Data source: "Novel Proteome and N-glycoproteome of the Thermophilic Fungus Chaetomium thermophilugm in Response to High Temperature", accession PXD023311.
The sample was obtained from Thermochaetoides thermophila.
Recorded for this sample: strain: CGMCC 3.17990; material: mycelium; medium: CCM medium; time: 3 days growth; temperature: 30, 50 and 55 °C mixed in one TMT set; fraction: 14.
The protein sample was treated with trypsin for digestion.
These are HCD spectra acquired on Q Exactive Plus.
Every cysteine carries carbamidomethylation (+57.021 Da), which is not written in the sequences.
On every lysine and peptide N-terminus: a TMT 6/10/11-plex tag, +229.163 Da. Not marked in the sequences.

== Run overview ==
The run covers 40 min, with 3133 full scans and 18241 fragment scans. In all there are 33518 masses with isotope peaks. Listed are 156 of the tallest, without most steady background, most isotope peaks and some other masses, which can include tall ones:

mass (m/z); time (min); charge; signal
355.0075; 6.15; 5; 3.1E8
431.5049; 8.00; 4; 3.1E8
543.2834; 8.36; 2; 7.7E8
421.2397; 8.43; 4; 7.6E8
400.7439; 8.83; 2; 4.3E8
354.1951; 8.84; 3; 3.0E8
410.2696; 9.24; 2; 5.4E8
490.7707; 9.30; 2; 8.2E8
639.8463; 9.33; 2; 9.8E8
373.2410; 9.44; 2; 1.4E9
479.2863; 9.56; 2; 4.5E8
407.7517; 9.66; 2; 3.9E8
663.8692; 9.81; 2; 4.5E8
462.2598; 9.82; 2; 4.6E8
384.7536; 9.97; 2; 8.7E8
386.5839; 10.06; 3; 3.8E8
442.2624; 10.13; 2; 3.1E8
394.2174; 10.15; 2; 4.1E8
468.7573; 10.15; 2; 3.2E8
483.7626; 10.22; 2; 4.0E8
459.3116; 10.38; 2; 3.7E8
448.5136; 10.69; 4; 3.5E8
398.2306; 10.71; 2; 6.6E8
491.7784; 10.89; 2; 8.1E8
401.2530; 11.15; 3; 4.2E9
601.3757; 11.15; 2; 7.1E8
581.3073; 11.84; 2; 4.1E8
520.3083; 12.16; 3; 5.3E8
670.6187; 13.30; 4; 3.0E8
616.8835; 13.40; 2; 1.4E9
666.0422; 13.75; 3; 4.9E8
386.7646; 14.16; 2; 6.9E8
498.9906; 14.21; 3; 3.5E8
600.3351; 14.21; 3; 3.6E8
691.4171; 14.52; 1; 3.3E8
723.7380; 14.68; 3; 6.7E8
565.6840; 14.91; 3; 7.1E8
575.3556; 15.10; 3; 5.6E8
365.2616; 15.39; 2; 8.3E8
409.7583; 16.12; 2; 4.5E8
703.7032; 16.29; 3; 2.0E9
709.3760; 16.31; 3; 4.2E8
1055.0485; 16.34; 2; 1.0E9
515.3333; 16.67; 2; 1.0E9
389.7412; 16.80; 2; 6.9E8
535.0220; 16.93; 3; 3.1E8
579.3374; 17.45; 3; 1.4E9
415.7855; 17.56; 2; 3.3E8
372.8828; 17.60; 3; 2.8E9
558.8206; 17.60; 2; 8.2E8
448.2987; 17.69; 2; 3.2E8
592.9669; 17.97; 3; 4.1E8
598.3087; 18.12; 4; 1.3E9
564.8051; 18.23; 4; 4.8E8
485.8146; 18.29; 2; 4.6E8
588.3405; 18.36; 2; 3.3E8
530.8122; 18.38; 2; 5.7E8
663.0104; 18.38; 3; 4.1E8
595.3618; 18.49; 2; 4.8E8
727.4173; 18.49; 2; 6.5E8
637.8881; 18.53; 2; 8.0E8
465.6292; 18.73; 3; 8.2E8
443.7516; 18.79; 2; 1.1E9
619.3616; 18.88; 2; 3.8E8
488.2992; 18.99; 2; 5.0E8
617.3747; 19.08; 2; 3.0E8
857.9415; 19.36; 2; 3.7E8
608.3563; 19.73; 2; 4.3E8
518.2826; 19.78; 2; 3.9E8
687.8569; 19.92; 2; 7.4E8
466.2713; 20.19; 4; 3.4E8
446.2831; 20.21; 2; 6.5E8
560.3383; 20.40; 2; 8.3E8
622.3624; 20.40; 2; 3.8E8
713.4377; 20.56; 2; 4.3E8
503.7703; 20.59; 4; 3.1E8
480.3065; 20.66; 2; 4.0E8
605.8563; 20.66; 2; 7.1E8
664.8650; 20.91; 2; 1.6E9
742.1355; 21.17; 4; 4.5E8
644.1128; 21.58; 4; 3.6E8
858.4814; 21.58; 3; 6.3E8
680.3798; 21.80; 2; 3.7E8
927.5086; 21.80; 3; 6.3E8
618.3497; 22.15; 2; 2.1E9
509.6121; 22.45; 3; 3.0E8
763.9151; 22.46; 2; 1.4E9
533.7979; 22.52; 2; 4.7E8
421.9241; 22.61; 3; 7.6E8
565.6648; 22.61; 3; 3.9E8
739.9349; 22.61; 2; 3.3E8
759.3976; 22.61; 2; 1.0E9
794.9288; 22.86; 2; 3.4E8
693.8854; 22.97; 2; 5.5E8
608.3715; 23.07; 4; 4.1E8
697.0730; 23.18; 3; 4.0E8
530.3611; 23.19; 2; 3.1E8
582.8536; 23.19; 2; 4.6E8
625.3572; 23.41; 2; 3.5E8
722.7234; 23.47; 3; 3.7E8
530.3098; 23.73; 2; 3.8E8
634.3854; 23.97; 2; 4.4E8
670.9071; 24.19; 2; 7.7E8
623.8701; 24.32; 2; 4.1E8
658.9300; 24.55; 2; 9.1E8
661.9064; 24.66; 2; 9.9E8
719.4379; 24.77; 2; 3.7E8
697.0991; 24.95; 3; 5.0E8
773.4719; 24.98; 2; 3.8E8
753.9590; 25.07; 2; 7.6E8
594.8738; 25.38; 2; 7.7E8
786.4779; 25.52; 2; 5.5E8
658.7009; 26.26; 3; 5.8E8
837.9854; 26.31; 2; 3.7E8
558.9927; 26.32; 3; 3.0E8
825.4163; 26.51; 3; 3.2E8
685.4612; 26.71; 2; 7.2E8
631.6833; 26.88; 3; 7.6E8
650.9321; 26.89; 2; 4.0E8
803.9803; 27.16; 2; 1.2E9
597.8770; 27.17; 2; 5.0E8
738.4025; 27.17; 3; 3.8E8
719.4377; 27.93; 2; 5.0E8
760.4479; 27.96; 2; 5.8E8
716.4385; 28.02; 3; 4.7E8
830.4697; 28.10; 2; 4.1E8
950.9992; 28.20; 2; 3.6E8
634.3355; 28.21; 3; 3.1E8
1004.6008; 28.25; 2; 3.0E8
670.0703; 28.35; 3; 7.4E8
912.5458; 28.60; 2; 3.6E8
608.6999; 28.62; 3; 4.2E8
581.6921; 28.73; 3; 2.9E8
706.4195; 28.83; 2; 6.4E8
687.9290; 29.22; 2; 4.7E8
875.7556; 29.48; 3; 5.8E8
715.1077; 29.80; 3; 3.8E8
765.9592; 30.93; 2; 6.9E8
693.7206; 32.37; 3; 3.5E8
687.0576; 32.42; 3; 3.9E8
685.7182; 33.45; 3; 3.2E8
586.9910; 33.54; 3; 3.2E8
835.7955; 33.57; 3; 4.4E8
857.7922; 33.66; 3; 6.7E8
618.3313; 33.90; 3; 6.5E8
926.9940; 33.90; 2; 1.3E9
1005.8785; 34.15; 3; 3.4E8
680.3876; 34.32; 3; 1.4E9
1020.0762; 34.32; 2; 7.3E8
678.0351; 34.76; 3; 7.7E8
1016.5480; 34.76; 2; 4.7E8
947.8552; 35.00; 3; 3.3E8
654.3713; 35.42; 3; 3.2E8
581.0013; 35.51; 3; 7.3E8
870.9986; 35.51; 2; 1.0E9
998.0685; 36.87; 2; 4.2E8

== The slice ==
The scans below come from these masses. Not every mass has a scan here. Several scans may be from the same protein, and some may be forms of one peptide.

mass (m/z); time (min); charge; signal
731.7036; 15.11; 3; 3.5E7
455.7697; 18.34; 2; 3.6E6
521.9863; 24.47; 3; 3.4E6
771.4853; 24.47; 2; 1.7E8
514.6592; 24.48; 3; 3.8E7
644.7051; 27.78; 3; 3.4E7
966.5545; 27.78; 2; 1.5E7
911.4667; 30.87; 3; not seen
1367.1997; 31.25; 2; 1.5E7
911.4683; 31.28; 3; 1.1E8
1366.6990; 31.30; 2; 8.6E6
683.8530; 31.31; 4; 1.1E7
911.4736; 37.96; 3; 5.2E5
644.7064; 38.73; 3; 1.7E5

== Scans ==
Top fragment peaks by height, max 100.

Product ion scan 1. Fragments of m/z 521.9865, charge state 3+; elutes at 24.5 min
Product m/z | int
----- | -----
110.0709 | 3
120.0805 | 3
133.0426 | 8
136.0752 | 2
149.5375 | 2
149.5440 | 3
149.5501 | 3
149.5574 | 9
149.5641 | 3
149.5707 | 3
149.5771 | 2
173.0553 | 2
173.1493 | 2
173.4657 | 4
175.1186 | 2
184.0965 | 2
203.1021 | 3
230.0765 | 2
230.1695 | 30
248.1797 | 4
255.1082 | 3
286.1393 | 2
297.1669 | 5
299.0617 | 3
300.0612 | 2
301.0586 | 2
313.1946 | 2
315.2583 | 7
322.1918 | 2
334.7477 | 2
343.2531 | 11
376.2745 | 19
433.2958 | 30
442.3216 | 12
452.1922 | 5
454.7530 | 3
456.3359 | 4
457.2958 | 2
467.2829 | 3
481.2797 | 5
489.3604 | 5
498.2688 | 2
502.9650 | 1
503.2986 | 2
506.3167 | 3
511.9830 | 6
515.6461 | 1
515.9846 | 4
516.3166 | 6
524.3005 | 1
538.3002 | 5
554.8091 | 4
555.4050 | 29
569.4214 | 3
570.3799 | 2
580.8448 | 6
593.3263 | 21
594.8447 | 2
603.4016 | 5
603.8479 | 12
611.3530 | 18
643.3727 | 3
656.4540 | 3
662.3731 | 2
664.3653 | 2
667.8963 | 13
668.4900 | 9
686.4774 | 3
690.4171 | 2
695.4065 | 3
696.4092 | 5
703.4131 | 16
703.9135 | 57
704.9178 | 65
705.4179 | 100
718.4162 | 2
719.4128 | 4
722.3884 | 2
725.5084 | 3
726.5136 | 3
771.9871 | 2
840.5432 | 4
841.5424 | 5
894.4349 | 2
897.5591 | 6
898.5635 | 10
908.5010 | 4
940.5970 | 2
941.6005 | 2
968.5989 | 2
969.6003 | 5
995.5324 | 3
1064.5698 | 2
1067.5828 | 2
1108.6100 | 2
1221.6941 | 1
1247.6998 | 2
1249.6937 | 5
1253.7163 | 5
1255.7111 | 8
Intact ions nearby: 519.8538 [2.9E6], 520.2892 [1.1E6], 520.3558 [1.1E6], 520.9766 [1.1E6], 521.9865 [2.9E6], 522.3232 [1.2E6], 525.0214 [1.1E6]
Candidates: {"IILSPGENIK, carrying a sodium ion in place of a proton (+21.982 Da) at an undetermined site": "low, 40%"}
Source protein: Putative curved DNA-binding protein (CTHT_0023380, G0S4S7, Chaetomium thermophilum), if the peptide is right
Interpreted peaks: 230.17 -> cleaved tag, 315.26 -> a1, 343.25 -> b1, 376.27 -> y1, 454.75 -> y6++, 456.34 -> b2, 489.36 -> y2, 498.27 -> y7++, 515.98 -> parent-H2O+++, 516.32 -> parent-NH3+++, 554.81 -> y8++, 569.42 -> b3, 603.40 -> y3, 611.35 -> y9++, 656.45 -> b4, 908.50 -> y6, 995.53 -> y7, 1108.61 -> y8, 1221.69 -> y9

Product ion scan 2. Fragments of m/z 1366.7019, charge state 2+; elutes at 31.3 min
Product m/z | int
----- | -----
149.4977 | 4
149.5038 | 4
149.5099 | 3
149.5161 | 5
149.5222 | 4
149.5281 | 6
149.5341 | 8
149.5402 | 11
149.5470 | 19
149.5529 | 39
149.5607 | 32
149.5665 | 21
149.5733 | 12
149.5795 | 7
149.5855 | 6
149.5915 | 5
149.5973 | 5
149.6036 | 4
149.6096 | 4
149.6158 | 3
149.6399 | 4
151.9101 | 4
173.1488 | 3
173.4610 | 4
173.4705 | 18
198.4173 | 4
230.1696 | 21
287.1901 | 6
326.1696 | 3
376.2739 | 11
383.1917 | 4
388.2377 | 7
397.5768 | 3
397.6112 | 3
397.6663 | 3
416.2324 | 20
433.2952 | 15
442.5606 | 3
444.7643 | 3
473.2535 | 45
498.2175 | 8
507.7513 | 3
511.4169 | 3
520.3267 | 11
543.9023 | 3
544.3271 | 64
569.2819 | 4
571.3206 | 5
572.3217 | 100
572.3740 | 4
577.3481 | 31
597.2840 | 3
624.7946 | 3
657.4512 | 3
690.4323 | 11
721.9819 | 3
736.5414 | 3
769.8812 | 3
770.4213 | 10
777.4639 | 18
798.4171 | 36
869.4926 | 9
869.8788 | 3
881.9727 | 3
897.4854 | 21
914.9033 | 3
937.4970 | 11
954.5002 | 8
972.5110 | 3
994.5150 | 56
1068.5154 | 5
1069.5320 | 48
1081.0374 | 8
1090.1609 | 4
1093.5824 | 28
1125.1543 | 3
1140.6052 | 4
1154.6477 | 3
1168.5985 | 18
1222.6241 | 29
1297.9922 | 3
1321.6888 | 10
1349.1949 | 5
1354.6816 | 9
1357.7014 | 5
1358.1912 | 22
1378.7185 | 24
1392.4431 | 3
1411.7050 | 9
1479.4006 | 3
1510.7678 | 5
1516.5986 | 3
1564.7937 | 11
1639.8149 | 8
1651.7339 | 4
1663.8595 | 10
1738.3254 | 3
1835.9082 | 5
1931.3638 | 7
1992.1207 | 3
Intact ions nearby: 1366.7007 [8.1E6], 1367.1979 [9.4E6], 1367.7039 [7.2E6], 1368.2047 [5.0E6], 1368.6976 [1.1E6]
Candidates: {"GEGVPEVGDVWGVEVGCSLGSGK": "very high, 99%"}
Source protein: Putative curved DNA-binding protein (CTHT_0023380, G0S4S7, Chaetomium thermophilum)
Interpreted peaks: 230.17 -> cleaved tag, 287.19 -> b1, 326.17 -> int VPE, 376.27 -> y1, 383.19 -> int EGVP, 388.24 -> a2, 416.23 -> b2, 433.30 -> y2, 473.25 -> b3, 498.22 -> int PEVGD, 520.33 -> y3, 544.33 -> a4, 572.32 -> b4, 577.35 -> y4, 597.28 -> int PEVGDV, 690.43 -> y5, 770.42 -> a6, 777.46 -> y6, 798.42 -> b6, 869.49 -> a7, 897.49 -> b7, 937.50 -> y7, 954.50 -> b8, 994.52 -> y8, 1069.53 -> b9, 1081.04 -> y19++, 1093.58 -> y9, 1140.61 -> a10, 1168.60 -> b10, 1222.62 -> y10, 1321.69 -> y11, 1354.68 -> b11, 1357.70 -> parent-H2O++, 1358.19 -> parent-NH3++, 1378.72 -> y12, 1411.71 -> b12, 1510.77 -> b13, 1564.79 -> y13, 1639.81 -> b14, 1663.86 -> y14, 1835.91 -> y16

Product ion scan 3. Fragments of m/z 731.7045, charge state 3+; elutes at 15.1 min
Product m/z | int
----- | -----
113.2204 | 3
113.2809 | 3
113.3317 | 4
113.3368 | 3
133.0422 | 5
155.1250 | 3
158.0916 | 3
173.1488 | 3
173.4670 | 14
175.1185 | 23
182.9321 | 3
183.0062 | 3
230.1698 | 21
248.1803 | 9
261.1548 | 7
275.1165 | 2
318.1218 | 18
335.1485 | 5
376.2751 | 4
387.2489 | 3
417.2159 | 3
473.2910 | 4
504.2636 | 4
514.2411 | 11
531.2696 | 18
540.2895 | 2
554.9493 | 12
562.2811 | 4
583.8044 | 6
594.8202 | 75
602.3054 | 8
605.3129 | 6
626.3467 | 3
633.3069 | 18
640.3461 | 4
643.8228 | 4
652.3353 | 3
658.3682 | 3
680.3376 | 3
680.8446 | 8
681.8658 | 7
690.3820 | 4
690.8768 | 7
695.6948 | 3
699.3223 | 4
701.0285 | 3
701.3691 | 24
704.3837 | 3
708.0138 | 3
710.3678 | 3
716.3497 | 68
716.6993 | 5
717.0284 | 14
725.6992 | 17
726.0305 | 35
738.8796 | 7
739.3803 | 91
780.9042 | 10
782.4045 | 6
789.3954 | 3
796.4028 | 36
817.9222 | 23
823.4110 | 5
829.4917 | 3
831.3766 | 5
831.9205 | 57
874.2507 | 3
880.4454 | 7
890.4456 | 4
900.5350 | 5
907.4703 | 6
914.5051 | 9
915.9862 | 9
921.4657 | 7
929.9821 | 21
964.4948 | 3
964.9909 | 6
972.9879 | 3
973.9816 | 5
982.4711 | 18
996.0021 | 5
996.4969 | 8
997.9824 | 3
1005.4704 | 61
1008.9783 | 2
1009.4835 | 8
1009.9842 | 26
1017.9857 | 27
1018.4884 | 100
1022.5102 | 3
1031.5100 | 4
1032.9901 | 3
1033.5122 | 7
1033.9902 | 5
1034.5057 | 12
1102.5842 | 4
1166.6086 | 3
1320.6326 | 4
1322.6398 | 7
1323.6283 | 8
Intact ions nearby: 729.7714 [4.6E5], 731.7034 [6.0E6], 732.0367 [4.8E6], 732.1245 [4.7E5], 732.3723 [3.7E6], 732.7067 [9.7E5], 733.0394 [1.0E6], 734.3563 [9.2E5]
Candidates: {"Q[-17.0265]YEVTGDKDNAPVCR": "moderate, 75%"}
Source protein: Putative curved DNA-binding protein (CTHT_0023380, G0S4S7, Chaetomium thermophilum), if the peptide is right
Interpreted peaks: 133.04 -> immonium C(cam), 158.09 -> y1-NH3, 175.12 -> y1, 230.17 -> cleaved tag, 318.12 -> y2-NH3, 335.15 -> y2, 473.29 -> int DK, 504.26 -> b2, 514.24 -> y4-NH3, 531.27 -> y4, 594.82 -> y8++, 602.31 -> y5, 605.31 -> a3, 633.31 -> b3, 643.82 -> y9-NH3++, 652.34 -> y9++, 658.37 -> int KDNA, 680.84 -> y10++, 681.87 -> b8++, 699.32 -> y6-NH3, 716.35 -> y6, 725.70 -> parent-H2O+++, 726.03 -> parent-NH3+++, 739.38 -> b9++, 780.90 -> y12++, 796.40 -> b10++, 823.41 -> b11-NH3++, 831.38 -> y7, 831.92 -> b11++, 880.45 -> b12++, 890.45 -> b6, 921.47 -> b13-NH3++, 929.98 -> b13++, 1005.47 -> b7

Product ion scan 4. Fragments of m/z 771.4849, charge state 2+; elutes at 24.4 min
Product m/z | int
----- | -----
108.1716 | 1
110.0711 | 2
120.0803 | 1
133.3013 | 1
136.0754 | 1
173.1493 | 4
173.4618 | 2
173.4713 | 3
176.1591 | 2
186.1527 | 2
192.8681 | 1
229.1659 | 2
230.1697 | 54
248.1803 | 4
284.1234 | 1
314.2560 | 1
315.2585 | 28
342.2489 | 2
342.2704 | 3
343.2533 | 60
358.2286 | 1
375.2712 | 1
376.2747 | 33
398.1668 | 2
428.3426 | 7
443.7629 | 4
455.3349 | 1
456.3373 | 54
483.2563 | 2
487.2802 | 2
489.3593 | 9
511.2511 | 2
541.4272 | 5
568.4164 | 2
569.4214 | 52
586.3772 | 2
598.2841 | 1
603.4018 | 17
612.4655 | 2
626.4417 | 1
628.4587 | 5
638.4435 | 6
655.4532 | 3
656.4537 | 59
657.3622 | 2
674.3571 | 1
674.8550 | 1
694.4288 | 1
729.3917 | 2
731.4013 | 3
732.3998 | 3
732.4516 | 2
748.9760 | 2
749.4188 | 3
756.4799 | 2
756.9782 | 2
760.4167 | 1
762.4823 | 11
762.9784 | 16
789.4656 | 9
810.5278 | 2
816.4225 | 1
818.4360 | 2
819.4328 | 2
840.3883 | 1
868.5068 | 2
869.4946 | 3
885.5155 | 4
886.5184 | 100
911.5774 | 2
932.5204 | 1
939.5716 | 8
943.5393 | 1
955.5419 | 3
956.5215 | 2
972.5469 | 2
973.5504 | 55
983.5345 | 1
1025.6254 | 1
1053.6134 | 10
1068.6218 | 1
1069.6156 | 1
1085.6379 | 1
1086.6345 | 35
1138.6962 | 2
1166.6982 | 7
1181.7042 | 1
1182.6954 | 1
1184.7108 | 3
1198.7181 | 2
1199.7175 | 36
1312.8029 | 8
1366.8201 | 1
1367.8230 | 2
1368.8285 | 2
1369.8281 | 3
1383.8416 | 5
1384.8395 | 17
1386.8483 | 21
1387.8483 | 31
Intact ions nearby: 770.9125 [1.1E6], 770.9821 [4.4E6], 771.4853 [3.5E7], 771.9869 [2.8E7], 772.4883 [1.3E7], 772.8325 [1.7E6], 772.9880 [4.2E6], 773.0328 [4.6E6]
Candidates: {"IILSPGENIK": "very high, 99%"}
Source protein: Putative curved DNA-binding protein (CTHT_0023380, G0S4S7, Chaetomium thermophilum)
Interpreted peaks: 230.17 -> cleaved tag, 284.12 -> int PGE, 315.26 -> a1, 343.25 -> b1, 376.27 -> y1, 398.17 -> int PGEN, 428.34 -> a2, 443.76 -> y6++, 456.34 -> b2, 487.28 -> y7++, 489.36 -> y2, 511.25 -> int PGENI, 541.43 -> a3, 569.42 -> b3, 586.38 -> y3-NH3, 603.40 -> y3, 628.46 -> a4, 638.44 -> b4-H2O, 656.45 -> b4, 732.45 -> y4, 762.48 -> parent-H2O++, 762.98 -> parent-NH3++, 789.47 -> y5, 810.53 -> b6, 868.51 -> y6-H2O, 869.49 -> y6-NH3, 886.52 -> y6, 911.58 -> a7, 939.57 -> b7, 955.54 -> y7-H2O, 956.52 -> y7-NH3, 973.55 -> y7, 1053.61 -> b8, 1068.62 -> y8-H2O, 1069.62 -> y8-NH3, 1086.63 -> y8, 1138.70 -> a9, 1166.70 -> b9, 1181.70 -> y9-H2O, 1182.70 -> y9-NH3, 1199.72 -> y9

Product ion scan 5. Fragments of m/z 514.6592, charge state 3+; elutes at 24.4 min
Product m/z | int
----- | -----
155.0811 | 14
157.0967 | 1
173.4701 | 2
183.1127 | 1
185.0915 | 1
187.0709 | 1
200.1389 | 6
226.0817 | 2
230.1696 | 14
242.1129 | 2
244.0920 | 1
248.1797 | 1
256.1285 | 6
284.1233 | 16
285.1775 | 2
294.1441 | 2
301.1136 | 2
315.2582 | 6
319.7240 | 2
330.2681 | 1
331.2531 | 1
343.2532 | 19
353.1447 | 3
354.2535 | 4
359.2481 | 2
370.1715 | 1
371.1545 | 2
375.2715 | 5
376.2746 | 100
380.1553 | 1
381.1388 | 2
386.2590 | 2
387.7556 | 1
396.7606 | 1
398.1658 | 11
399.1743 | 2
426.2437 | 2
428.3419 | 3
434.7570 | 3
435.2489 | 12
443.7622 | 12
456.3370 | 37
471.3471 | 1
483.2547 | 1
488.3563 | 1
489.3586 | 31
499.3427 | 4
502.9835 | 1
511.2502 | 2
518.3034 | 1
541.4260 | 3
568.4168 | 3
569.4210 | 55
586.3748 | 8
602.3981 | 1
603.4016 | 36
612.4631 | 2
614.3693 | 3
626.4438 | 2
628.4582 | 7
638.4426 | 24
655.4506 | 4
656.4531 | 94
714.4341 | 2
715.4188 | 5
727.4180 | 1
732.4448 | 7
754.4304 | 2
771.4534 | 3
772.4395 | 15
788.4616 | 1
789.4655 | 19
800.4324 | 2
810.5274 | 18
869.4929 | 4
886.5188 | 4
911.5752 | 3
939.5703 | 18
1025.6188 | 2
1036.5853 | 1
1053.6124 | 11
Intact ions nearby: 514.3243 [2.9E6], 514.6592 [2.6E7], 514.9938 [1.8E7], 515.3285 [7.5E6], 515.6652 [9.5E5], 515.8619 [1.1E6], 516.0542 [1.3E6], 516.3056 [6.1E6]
Same neutral mass as scan 4, in a different charge state and at about the same time. Recurring here: scan 4's b8, y1, y2, y3, y4, y5, y6 and y6++.
Candidates: {"IILSPGENIK": "very high, 99%"}
Source protein: Putative curved DNA-binding protein (CTHT_0023380, G0S4S7, Chaetomium thermophilum)
Interpreted peaks: 155.08 -> int PG, 157.10 -> int SP-CO, 185.09 -> int SP, 187.07 -> int GE, 226.08 -> int EN-H2O, 230.17 -> cleaved tag, 242.11 -> int SPG, 244.09 -> int EN, 284.12 -> int PGE, 301.11 -> int GEN, 315.26 -> a1, 343.25 -> b1, 359.25 -> y1-NH3, 371.15 -> int SPGE, 376.27 -> y1, 398.17 -> int PGEN, 428.34 -> a2, 434.76 -> y6-H2O++, 435.25 -> y6-NH3++, 443.76 -> y6++, 456.34 -> b2, 471.35 -> y2-H2O, 489.36 -> y2, 511.25 -> int PGENI, 541.43 -> a3, 569.42 -> b3, 586.37 -> y3-NH3, 603.40 -> y3, 628.46 -> a4, 638.44 -> b4-H2O, 656.45 -> b4, 714.43 -> y4-H2O, 715.42 -> y4-NH3, 732.44 -> y4, 771.45 -> y5-H2O, 772.44 -> y5-NH3, 789.47 -> y5, 810.53 -> b6, 869.49 -> y6-NH3, 886.52 -> y6, 911.58 -> a7, 939.57 -> b7, 1025.62 -> a8, 1036.59 -> b8-NH3, 1053.61 -> b8

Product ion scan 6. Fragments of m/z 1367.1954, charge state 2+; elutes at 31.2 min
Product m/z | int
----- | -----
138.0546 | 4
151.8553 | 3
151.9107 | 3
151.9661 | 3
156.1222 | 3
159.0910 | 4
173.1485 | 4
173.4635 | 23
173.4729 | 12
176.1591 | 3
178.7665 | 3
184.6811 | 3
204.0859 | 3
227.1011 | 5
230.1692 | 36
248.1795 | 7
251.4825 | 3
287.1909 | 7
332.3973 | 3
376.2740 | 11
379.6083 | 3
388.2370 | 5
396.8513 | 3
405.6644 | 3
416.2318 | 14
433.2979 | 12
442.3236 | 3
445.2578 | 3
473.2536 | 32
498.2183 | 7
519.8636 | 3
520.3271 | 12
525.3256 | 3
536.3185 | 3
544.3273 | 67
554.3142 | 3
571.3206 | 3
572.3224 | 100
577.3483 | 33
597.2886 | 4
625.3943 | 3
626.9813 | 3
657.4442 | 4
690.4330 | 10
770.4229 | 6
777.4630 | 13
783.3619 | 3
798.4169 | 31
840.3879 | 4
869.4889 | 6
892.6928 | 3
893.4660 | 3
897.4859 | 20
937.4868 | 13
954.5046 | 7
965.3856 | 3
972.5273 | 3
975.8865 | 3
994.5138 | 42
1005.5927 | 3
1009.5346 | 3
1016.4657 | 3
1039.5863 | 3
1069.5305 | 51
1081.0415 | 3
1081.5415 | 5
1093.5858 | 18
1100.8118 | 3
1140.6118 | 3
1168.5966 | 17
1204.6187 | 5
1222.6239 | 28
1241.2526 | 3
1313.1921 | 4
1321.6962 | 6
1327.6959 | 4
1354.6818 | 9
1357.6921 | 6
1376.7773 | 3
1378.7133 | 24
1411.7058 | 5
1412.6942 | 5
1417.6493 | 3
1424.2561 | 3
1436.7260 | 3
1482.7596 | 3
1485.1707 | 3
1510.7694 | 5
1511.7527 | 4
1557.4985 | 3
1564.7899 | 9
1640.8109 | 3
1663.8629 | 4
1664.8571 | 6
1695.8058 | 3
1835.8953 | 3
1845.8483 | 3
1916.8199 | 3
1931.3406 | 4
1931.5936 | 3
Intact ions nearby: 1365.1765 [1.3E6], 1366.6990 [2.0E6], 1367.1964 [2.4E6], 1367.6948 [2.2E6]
Candidates: {"GEGVPEVGDVWGVEVGCSLGSGK as its M+1 isotope": "very high, 99%"}
Source protein: Putative curved DNA-binding protein (CTHT_0023380, G0S4S7, Chaetomium thermophilum)
Interpreted peaks: 159.09 -> immonium W, 227.10 -> int PE, 230.17 -> cleaved tag, 287.19 -> b1, 376.27 -> y1, 388.24 -> a2, 416.23 -> b2, 433.30 -> y2, 445.26 -> a3, 473.25 -> b3, 498.22 -> int PEVGD, 520.33 -> y3, 544.33 -> a4, 554.31 -> b4-H2O, 572.32 -> b4, 577.35 -> y4, 597.29 -> int PEVGDV, 690.43 -> y5, 770.42 -> a6, 777.46 -> y6, 798.42 -> b6, 869.49 -> a7, 897.49 -> b7, 937.49 -> y7, 954.50 -> b8, 994.51 -> y8, 1069.53 -> b9, 1081.04 -> y19++, 1081.54 -> y19++ M+1, 1093.59 -> y9, 1140.61 -> a10, 1168.60 -> b10, 1204.62 -> y10-H2O, 1222.62 -> y10, 1321.70 -> y11, 1354.68 -> b11, 1357.69 -> parent-H2O++, 1378.71 -> y12, 1411.71 -> b12, 1510.77 -> b13, 1564.79 -> y13, 1663.86 -> y14, 1664.86 -> y14 M+1, 1835.90 -> y16

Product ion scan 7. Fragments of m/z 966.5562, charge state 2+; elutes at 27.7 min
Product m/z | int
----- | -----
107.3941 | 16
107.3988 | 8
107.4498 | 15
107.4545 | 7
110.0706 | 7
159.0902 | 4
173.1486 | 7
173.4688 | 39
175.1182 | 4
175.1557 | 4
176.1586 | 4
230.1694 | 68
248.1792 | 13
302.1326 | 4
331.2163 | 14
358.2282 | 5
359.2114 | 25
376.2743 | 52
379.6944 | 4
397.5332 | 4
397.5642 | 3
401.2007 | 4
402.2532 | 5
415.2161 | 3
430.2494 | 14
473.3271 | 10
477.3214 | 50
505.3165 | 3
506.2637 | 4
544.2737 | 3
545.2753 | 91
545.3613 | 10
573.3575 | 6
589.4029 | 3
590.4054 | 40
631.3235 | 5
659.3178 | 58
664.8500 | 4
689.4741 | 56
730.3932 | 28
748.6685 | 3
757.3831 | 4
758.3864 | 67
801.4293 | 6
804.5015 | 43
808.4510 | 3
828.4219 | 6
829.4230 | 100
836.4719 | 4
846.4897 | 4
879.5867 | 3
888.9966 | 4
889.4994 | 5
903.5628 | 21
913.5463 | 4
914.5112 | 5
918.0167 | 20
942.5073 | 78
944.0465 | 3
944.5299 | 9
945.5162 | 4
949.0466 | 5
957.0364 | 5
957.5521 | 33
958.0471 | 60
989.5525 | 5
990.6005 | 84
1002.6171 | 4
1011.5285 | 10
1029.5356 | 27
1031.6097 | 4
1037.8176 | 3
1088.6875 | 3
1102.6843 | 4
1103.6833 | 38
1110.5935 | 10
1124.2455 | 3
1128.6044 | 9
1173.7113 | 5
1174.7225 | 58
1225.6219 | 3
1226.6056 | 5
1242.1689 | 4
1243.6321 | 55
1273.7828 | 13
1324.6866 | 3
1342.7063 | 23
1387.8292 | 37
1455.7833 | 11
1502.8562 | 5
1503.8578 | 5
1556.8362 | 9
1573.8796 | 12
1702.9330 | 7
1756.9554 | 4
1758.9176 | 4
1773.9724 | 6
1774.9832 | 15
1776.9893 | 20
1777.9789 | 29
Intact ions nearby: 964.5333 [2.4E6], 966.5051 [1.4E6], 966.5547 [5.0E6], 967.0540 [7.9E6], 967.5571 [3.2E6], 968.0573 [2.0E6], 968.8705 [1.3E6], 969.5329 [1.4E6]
Candidates: {"EADNVAISVDVLTK": "very high, 99%"}
Source protein: Putative curved DNA-binding protein (CTHT_0023380, G0S4S7, Chaetomium thermophilum)
Interpreted peaks: 230.17 -> cleaved tag, 302.13 -> int SVD, 331.22 -> a1, 359.21 -> b1, 376.27 -> y1, 401.20 -> int SVDV, 402.25 -> a2, 415.22 -> int ISVD, 430.25 -> b2, 477.32 -> y2, 545.28 -> b3, 590.41 -> y3, 631.32 -> a4, 659.32 -> b4, 689.47 -> y4, 730.39 -> a5, 758.39 -> b5, 801.43 -> a6, 804.50 -> y5, 829.42 -> b6, 903.56 -> y6, 914.51 -> a7, 942.51 -> b7, 957.55 -> parent-H2O++, 958.05 -> parent-NH3++, 990.60 -> y7, 1011.53 -> b8-H2O, 1029.54 -> b8, 1103.68 -> y8, 1110.59 -> b9-H2O, 1128.60 -> b9, 1174.72 -> y9, 1225.62 -> b10-H2O, 1226.61 -> b10-NH3, 1243.63 -> b10, 1273.78 -> y10, 1324.69 -> b11-H2O, 1342.71 -> b11, 1387.83 -> y11, 1455.78 -> b12, 1502.86 -> y12, 1503.86 -> y12 M+1, 1556.84 -> b13

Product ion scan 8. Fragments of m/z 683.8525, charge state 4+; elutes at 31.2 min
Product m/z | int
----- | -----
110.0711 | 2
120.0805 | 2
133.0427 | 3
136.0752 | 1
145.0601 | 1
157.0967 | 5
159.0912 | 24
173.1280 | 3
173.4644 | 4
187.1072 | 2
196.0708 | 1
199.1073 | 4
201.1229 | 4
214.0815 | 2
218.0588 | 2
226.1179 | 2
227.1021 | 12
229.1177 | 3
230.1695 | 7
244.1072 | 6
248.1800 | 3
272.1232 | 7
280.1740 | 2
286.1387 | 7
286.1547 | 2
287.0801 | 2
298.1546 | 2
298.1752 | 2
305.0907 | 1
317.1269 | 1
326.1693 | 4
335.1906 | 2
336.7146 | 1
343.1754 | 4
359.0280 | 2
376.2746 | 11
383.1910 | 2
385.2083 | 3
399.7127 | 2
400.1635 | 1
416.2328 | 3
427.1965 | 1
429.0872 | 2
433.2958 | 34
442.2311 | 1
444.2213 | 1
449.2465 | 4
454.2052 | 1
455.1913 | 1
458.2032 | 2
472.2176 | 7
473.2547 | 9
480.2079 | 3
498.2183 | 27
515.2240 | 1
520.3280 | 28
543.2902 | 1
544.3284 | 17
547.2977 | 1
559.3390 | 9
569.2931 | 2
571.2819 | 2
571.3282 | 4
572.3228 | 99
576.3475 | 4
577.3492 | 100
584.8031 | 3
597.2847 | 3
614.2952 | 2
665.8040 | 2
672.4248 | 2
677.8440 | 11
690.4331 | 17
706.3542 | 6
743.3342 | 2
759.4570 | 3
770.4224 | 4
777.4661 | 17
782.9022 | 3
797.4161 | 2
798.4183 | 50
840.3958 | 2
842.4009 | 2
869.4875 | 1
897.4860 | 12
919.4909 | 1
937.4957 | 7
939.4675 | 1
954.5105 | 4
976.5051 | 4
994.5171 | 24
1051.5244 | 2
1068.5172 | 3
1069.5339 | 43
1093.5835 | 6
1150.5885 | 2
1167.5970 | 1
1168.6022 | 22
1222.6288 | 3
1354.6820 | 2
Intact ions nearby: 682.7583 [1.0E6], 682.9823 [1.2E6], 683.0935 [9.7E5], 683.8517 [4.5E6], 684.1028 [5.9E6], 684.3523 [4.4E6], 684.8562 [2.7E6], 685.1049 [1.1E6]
The same neutral mass as scan 2, at another charge and at about the same time. The peaks in common include scan 2's y3, y4, y5, y6, y7, y8, y9 and y10.
Candidates: {"GEGVPEVGDVWGVEVGCSLGSGK": "very high, 99%"}
Source protein: Putative curved DNA-binding protein (CTHT_0023380, G0S4S7, Chaetomium thermophilum)
Interpreted peaks: 133.04 -> immonium C(cam), 145.06 -> int GS, 157.10 -> int GV, 159.09 -> immonium W, 173.13 -> int SL-CO, 199.11 -> int PE-CO, 201.12 -> int SL, 218.06 -> int GC, 227.10 -> int PE, 229.12 -> int EV, 230.17 -> cleaved tag, 244.11 -> int WG, 272.12 -> int VGD, 280.17 -> y4-H2O++, 286.14 -> int EGV, 286.15 -> int VW, 287.08 -> int GCS-H2O, 305.09 -> int GCS, 317.13 -> int VGC, 326.17 -> int VPE, 336.71 -> y5-H2O++, 343.18 -> int VWG, 376.27 -> y1, 383.19 -> int EGVP, 385.21 -> int GVEV, 416.23 -> b2, 433.30 -> y2, 458.20 -> int GDVW, 472.22 -> int WGVE, 473.25 -> b3, 498.22 -> int PEVGD, 520.33 -> y3, 544.33 -> a4, 547.30 -> y9++, 559.34 -> y4-H2O, 572.32 -> b4, 577.35 -> y4, 597.28 -> int PEVGDV, 672.42 -> y5-H2O, 690.43 -> y5, 759.46 -> y6-H2O, 770.42 -> a6, 777.47 -> y6, 782.90 -> y13++, 798.42 -> b6, 869.49 -> a7, 897.49 -> b7, 919.49 -> y7-H2O, 937.50 -> y7, 954.51 -> b8, 976.51 -> y8-H2O, 994.52 -> y8, 1051.52 -> b9-H2O, 1069.53 -> b9, 1093.58 -> y9, 1150.59 -> b10-H2O, 1168.60 -> b10, 1222.63 -> y10, 1354.68 -> b11

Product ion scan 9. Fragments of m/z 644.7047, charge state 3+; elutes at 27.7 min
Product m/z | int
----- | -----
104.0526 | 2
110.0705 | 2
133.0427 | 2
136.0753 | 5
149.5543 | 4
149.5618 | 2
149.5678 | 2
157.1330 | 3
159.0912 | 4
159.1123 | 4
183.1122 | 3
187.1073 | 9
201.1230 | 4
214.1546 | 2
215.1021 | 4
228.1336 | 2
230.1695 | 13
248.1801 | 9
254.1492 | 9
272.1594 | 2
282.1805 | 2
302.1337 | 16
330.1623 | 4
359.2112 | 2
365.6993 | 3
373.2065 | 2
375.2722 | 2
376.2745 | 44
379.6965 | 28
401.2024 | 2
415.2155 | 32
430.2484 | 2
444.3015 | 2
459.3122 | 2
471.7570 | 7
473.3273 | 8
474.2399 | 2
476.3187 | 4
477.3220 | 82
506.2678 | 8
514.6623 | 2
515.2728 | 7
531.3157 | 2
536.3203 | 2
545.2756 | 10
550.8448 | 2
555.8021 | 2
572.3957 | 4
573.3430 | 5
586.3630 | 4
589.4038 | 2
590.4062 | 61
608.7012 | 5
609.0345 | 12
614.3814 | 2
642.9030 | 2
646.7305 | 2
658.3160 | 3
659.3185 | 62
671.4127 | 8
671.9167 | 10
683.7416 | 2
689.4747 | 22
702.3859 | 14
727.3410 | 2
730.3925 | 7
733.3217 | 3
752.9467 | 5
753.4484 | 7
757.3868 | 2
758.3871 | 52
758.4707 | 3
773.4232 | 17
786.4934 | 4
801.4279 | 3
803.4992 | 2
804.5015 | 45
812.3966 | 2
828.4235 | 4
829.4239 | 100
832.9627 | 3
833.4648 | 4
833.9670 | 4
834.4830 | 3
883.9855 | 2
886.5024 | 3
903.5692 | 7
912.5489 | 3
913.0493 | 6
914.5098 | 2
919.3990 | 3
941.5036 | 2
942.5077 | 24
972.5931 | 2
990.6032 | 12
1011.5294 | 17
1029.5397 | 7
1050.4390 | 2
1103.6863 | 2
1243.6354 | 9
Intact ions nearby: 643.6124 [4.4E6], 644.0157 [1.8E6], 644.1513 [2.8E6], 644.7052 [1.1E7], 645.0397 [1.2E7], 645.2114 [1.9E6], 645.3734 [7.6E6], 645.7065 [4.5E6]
The same neutral mass as scan 7, in a different charge state and at about the same time. Shared peaks include that scan's y1, y2, y3, y4, y5, y6, y7 and y8.
Candidates: {"EADNVAISVDVLTK": "very high, 99%"}
Source protein: Putative curved DNA-binding protein (CTHT_0023380, G0S4S7, Chaetomium thermophilum)
Interpreted peaks: 159.11 -> int SV-CO, 183.11 -> int IS-H2O, 187.11 -> int SV, 201.12 -> int IS, 215.10 -> int VD, 230.17 -> cleaved tag, 254.15 -> int AIS-H2O, 272.16 -> int AIS, 302.13 -> int SVD, 359.21 -> b1, 376.27 -> y1, 401.20 -> int SVDV, 415.22 -> int ISVD, 430.25 -> b2, 459.31 -> y2-H2O, 477.32 -> y2, 545.28 -> b3, 572.40 -> y3-H2O, 590.41 -> y3, 659.32 -> b4, 689.47 -> y4, 730.39 -> a5, 758.39 -> b5, 786.49 -> y5-H2O, 801.43 -> a6, 804.50 -> y5, 812.40 -> b6-NH3, 829.42 -> b6, 903.57 -> y6, 914.51 -> a7, 942.51 -> b7, 972.59 -> y7-H2O, 990.60 -> y7, 1011.53 -> b8-H2O, 1029.54 -> b8, 1103.69 -> y8, 1243.64 -> b10

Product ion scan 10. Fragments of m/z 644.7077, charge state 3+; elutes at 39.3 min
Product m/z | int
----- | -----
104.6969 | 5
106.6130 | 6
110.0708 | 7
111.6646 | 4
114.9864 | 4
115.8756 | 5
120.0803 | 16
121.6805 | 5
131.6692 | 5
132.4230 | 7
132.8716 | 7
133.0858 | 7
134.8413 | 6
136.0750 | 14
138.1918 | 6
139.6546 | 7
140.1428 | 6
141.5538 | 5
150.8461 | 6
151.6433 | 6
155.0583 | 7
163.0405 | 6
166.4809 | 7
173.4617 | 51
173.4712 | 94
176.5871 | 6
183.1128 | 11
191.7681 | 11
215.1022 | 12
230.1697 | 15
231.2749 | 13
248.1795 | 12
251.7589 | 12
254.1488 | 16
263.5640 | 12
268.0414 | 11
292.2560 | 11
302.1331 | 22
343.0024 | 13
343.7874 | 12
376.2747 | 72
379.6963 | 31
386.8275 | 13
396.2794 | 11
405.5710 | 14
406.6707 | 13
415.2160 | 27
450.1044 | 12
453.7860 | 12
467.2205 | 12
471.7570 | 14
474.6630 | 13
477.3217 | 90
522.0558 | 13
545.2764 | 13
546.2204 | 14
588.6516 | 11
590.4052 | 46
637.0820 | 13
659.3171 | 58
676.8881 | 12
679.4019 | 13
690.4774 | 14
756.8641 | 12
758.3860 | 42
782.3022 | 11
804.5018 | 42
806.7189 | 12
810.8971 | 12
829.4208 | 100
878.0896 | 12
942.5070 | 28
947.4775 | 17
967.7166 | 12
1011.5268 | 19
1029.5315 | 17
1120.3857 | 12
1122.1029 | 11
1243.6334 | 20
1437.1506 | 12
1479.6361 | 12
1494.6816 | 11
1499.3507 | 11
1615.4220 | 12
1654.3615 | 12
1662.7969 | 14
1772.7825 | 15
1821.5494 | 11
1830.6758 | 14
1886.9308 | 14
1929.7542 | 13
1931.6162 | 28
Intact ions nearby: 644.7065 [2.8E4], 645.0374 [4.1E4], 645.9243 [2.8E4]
Same neutral mass as scan 7, in a different charge state, but 12 min later. Recurring here: scan 7's b6, b7, b8, b10, y1, y2, y3 and y5.
Candidates: {"EADNVAISVDVLTK": "very high, 99%"}
Source protein: Putative curved DNA-binding protein (CTHT_0023380, G0S4S7, Chaetomium thermophilum)
Interpreted peaks: 230.17 -> cleaved tag, 302.13 -> int SVD, 376.27 -> y1, 415.22 -> int ISVD, 477.32 -> y2, 545.28 -> b3, 590.41 -> y3, 659.32 -> b4, 758.39 -> b5, 804.50 -> y5, 829.42 -> b6, 942.51 -> b7, 1011.53 -> b8-H2O, 1029.53 -> b8, 1243.63 -> b10

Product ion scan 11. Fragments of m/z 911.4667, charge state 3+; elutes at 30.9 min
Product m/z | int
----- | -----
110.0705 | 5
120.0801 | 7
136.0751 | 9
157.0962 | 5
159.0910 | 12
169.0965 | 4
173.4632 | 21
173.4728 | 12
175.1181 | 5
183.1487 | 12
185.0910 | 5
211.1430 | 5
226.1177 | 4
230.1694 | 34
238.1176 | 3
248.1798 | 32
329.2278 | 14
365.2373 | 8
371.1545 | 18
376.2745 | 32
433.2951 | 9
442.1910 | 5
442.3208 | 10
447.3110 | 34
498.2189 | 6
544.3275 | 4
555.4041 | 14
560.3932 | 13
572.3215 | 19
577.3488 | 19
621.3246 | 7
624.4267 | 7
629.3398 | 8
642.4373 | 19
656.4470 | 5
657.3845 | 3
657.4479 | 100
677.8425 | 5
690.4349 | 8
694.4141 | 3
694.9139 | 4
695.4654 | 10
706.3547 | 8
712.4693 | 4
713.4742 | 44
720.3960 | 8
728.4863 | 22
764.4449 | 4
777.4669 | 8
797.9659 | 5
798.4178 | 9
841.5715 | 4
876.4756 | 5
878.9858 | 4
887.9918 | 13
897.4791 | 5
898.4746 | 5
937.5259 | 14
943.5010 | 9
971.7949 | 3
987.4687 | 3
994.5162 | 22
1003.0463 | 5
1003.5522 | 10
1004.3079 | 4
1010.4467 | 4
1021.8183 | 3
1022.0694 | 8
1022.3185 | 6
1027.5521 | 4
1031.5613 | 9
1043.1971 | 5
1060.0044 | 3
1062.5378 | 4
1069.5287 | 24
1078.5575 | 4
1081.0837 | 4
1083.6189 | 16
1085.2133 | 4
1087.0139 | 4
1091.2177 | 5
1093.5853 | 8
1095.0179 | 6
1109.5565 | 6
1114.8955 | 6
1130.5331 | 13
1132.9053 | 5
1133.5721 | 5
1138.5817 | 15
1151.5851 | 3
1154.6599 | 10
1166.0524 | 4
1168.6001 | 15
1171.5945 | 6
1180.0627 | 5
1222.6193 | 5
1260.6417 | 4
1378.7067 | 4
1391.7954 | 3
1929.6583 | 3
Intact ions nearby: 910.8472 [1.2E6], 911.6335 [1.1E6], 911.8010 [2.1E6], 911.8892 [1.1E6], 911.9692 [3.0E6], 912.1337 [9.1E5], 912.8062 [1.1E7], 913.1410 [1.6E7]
The same neutral mass as scan 8, in a different charge state and at about the same time. Recurring here: that scan's y1, y2, y4, y5, y6, y8, y9 and y10.
Candidates: {"GEGVPEVGDVWGVEVGCSLGSGK": "very high, 99%"}
Source protein: Putative curved DNA-binding protein (CTHT_0023380, G0S4S7, Chaetomium thermophilum)
Interpreted peaks: 159.09 -> immonium W, 230.17 -> cleaved tag, 376.27 -> y1, 433.30 -> y2, 544.33 -> a4, 572.32 -> b4, 577.35 -> y4, 690.43 -> y5, 777.47 -> y6, 798.42 -> b6, 897.48 -> b7, 898.47 -> b7 M+1, 994.52 -> y8, 1069.53 -> b9, 1093.59 -> y9, 1168.60 -> b10, 1222.62 -> y10, 1378.71 -> y12

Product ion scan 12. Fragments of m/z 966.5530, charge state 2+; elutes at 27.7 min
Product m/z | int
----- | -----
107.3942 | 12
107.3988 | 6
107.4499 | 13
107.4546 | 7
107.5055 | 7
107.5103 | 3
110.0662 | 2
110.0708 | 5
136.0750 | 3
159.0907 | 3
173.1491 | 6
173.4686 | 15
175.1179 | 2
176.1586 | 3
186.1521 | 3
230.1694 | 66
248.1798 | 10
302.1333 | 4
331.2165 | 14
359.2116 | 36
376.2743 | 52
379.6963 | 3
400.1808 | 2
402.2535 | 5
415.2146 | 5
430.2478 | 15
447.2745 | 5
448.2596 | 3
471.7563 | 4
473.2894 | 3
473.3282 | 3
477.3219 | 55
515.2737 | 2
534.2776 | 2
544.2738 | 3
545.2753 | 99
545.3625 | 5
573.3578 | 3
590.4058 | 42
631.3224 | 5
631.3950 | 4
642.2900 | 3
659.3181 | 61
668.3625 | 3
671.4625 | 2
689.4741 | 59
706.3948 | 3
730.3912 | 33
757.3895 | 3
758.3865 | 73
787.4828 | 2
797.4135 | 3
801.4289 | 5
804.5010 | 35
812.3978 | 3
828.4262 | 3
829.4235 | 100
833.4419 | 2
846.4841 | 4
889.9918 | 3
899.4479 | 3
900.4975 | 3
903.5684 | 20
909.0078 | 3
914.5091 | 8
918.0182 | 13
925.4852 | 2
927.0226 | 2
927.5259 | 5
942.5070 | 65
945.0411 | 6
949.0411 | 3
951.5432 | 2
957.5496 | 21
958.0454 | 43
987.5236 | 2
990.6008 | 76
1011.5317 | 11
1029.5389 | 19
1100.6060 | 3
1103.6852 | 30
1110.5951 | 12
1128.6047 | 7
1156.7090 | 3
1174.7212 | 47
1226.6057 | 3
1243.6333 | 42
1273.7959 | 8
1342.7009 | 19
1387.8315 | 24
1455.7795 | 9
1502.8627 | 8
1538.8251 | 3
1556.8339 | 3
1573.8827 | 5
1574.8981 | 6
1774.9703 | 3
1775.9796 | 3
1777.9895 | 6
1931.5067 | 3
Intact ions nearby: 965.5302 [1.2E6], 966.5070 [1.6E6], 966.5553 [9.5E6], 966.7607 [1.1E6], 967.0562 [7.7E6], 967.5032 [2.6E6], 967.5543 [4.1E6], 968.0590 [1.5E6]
Same neutral mass as scan 9, in a different charge state and at about the same time. Shared peaks include that scan's y1, y2, y3, y4, y5, y6, y7 and y8.
Candidates: {"EADNVAISVDVLTK": "very high, 99%"}
Source protein: Putative curved DNA-binding protein (CTHT_0023380, G0S4S7, Chaetomium thermophilum)
Interpreted peaks: 230.17 -> cleaved tag, 302.13 -> int SVD, 331.22 -> a1, 359.21 -> b1, 376.27 -> y1, 400.18 -> int ADNV, 402.25 -> a2, 415.21 -> int ISVD, 430.25 -> b2, 477.32 -> y2, 545.28 -> b3, 590.41 -> y3, 631.32 -> a4, 642.29 -> b4-NH3, 659.32 -> b4, 671.46 -> y4-H2O, 689.47 -> y4, 730.39 -> a5, 758.39 -> b5, 801.43 -> a6, 804.50 -> y5, 812.40 -> b6-NH3, 829.42 -> b6, 903.57 -> y6, 914.51 -> a7, 925.49 -> b7-NH3, 942.51 -> b7, 957.55 -> parent-H2O++, 958.05 -> parent-NH3++, 990.60 -> y7, 1011.53 -> b8-H2O, 1029.54 -> b8, 1100.61 -> a9, 1103.69 -> y8, 1110.60 -> b9-H2O, 1128.60 -> b9, 1156.71 -> y9-H2O, 1174.72 -> y9, 1226.61 -> b10-NH3, 1243.63 -> b10, 1273.80 -> y10, 1342.70 -> b11, 1387.83 -> y11, 1455.78 -> b12, 1502.86 -> y12, 1538.83 -> b13-H2O, 1556.83 -> b13, 1573.88 -> y13, 1574.90 -> y13 M+1

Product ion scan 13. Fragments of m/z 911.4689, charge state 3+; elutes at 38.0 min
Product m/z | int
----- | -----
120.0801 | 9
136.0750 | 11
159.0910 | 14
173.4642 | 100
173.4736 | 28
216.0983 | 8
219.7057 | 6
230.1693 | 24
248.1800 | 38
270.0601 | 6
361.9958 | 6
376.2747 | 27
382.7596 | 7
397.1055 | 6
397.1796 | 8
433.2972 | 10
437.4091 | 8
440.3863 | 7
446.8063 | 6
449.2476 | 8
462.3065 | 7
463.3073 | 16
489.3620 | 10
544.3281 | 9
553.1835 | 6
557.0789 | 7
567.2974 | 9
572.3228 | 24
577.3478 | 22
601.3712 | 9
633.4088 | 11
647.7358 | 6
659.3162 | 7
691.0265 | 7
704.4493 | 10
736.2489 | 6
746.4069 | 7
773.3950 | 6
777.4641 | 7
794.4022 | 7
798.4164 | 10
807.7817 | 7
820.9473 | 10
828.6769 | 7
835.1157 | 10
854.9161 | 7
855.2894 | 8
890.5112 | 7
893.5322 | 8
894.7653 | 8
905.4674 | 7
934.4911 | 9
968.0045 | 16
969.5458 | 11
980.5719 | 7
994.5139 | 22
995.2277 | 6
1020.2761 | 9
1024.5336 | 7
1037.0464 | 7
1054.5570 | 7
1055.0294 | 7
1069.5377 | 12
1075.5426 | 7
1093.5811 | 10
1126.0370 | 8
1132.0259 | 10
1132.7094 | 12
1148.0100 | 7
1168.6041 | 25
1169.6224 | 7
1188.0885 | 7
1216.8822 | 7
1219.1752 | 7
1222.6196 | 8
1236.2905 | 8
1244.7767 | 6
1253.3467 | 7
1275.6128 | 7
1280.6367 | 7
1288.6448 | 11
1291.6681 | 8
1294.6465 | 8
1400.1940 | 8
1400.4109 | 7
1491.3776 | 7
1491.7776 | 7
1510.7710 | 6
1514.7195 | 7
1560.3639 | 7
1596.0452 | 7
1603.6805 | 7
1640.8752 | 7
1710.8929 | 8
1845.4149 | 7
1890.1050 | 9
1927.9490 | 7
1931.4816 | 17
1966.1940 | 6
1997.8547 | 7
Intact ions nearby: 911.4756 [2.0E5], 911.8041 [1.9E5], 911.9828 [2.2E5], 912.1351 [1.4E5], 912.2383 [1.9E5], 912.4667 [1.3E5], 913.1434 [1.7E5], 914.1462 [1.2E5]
Same neutral mass as scan 8, at another charge, but 7 min later. Shared peaks include scan 8's b10, y1, y2, y4, y6, y8, y9 and y10.
Candidates: {"GEGVPEVGDVWGVEVGCSLGSGK": "very high, 99%"}
Source protein: Putative curved DNA-binding protein (CTHT_0023380, G0S4S7, Chaetomium thermophilum)
Interpreted peaks: 159.09 -> immonium W, 230.17 -> cleaved tag, 376.27 -> y1, 433.30 -> y2, 544.33 -> a4, 572.32 -> b4, 577.35 -> y4, 777.46 -> y6, 798.42 -> b6, 905.47 -> parent-H2O+++, 968.00 -> y17++, 994.51 -> y8, 1069.54 -> b9, 1093.58 -> y9, 1168.60 -> b10, 1222.62 -> y10, 1510.77 -> b13

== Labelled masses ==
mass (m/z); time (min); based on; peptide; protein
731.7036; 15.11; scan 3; Q[-17.0265]YEVTGDKDNAPVCR (uncertain); Putative curved DNA-binding protein (G0S4S7), if the peptide is right
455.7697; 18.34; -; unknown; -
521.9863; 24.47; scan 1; IILSPGENIK + a sodium ion in place of a proton (+21.982 Da) (site open) (only a guess); Putative curved DNA-binding protein (G0S4S7), if the peptide is right
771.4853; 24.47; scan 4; IILSPGENIK; Putative curved DNA-binding protein (G0S4S7)
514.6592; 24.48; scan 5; IILSPGENIK; Putative curved DNA-binding protein (G0S4S7)
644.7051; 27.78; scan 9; EADNVAISVDVLTK; Putative curved DNA-binding protein (G0S4S7)
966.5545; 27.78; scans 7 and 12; EADNVAISVDVLTK; Putative curved DNA-binding protein (G0S4S7)
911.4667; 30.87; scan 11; GEGVPEVGDVWGVEVGCSLGSGK; Putative curved DNA-binding protein (G0S4S7)
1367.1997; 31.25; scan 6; GEGVPEVGDVWGVEVGCSLGSGK as its M+1 isotope; Putative curved DNA-binding protein (G0S4S7)
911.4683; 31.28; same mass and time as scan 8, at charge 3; GEGVPEVGDVWGVEVGCSLGSGK; Putative curved DNA-binding protein (G0S4S7)
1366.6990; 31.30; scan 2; GEGVPEVGDVWGVEVGCSLGSGK; Putative curved DNA-binding protein (G0S4S7)
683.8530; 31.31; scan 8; GEGVPEVGDVWGVEVGCSLGSGK; Putative curved DNA-binding protein (G0S4S7)
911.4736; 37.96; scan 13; GEGVPEVGDVWGVEVGCSLGSGK; Putative curved DNA-binding protein (G0S4S7)
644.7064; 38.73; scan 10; EADNVAISVDVLTK; Putative curved DNA-binding protein (G0S4S7)

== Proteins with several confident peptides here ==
- Scans 2, 4, 5, 6, 7, 8, 9, 10, 11, 12 and 13: 3 peptides of Putative curved DNA-binding protein (CTHT_0023380, G0S4S7, Chaetomium thermophilum). These scans cover residues 7-20 and 223-255 of its 415 residues. Scans 1 and 3 may belong here too.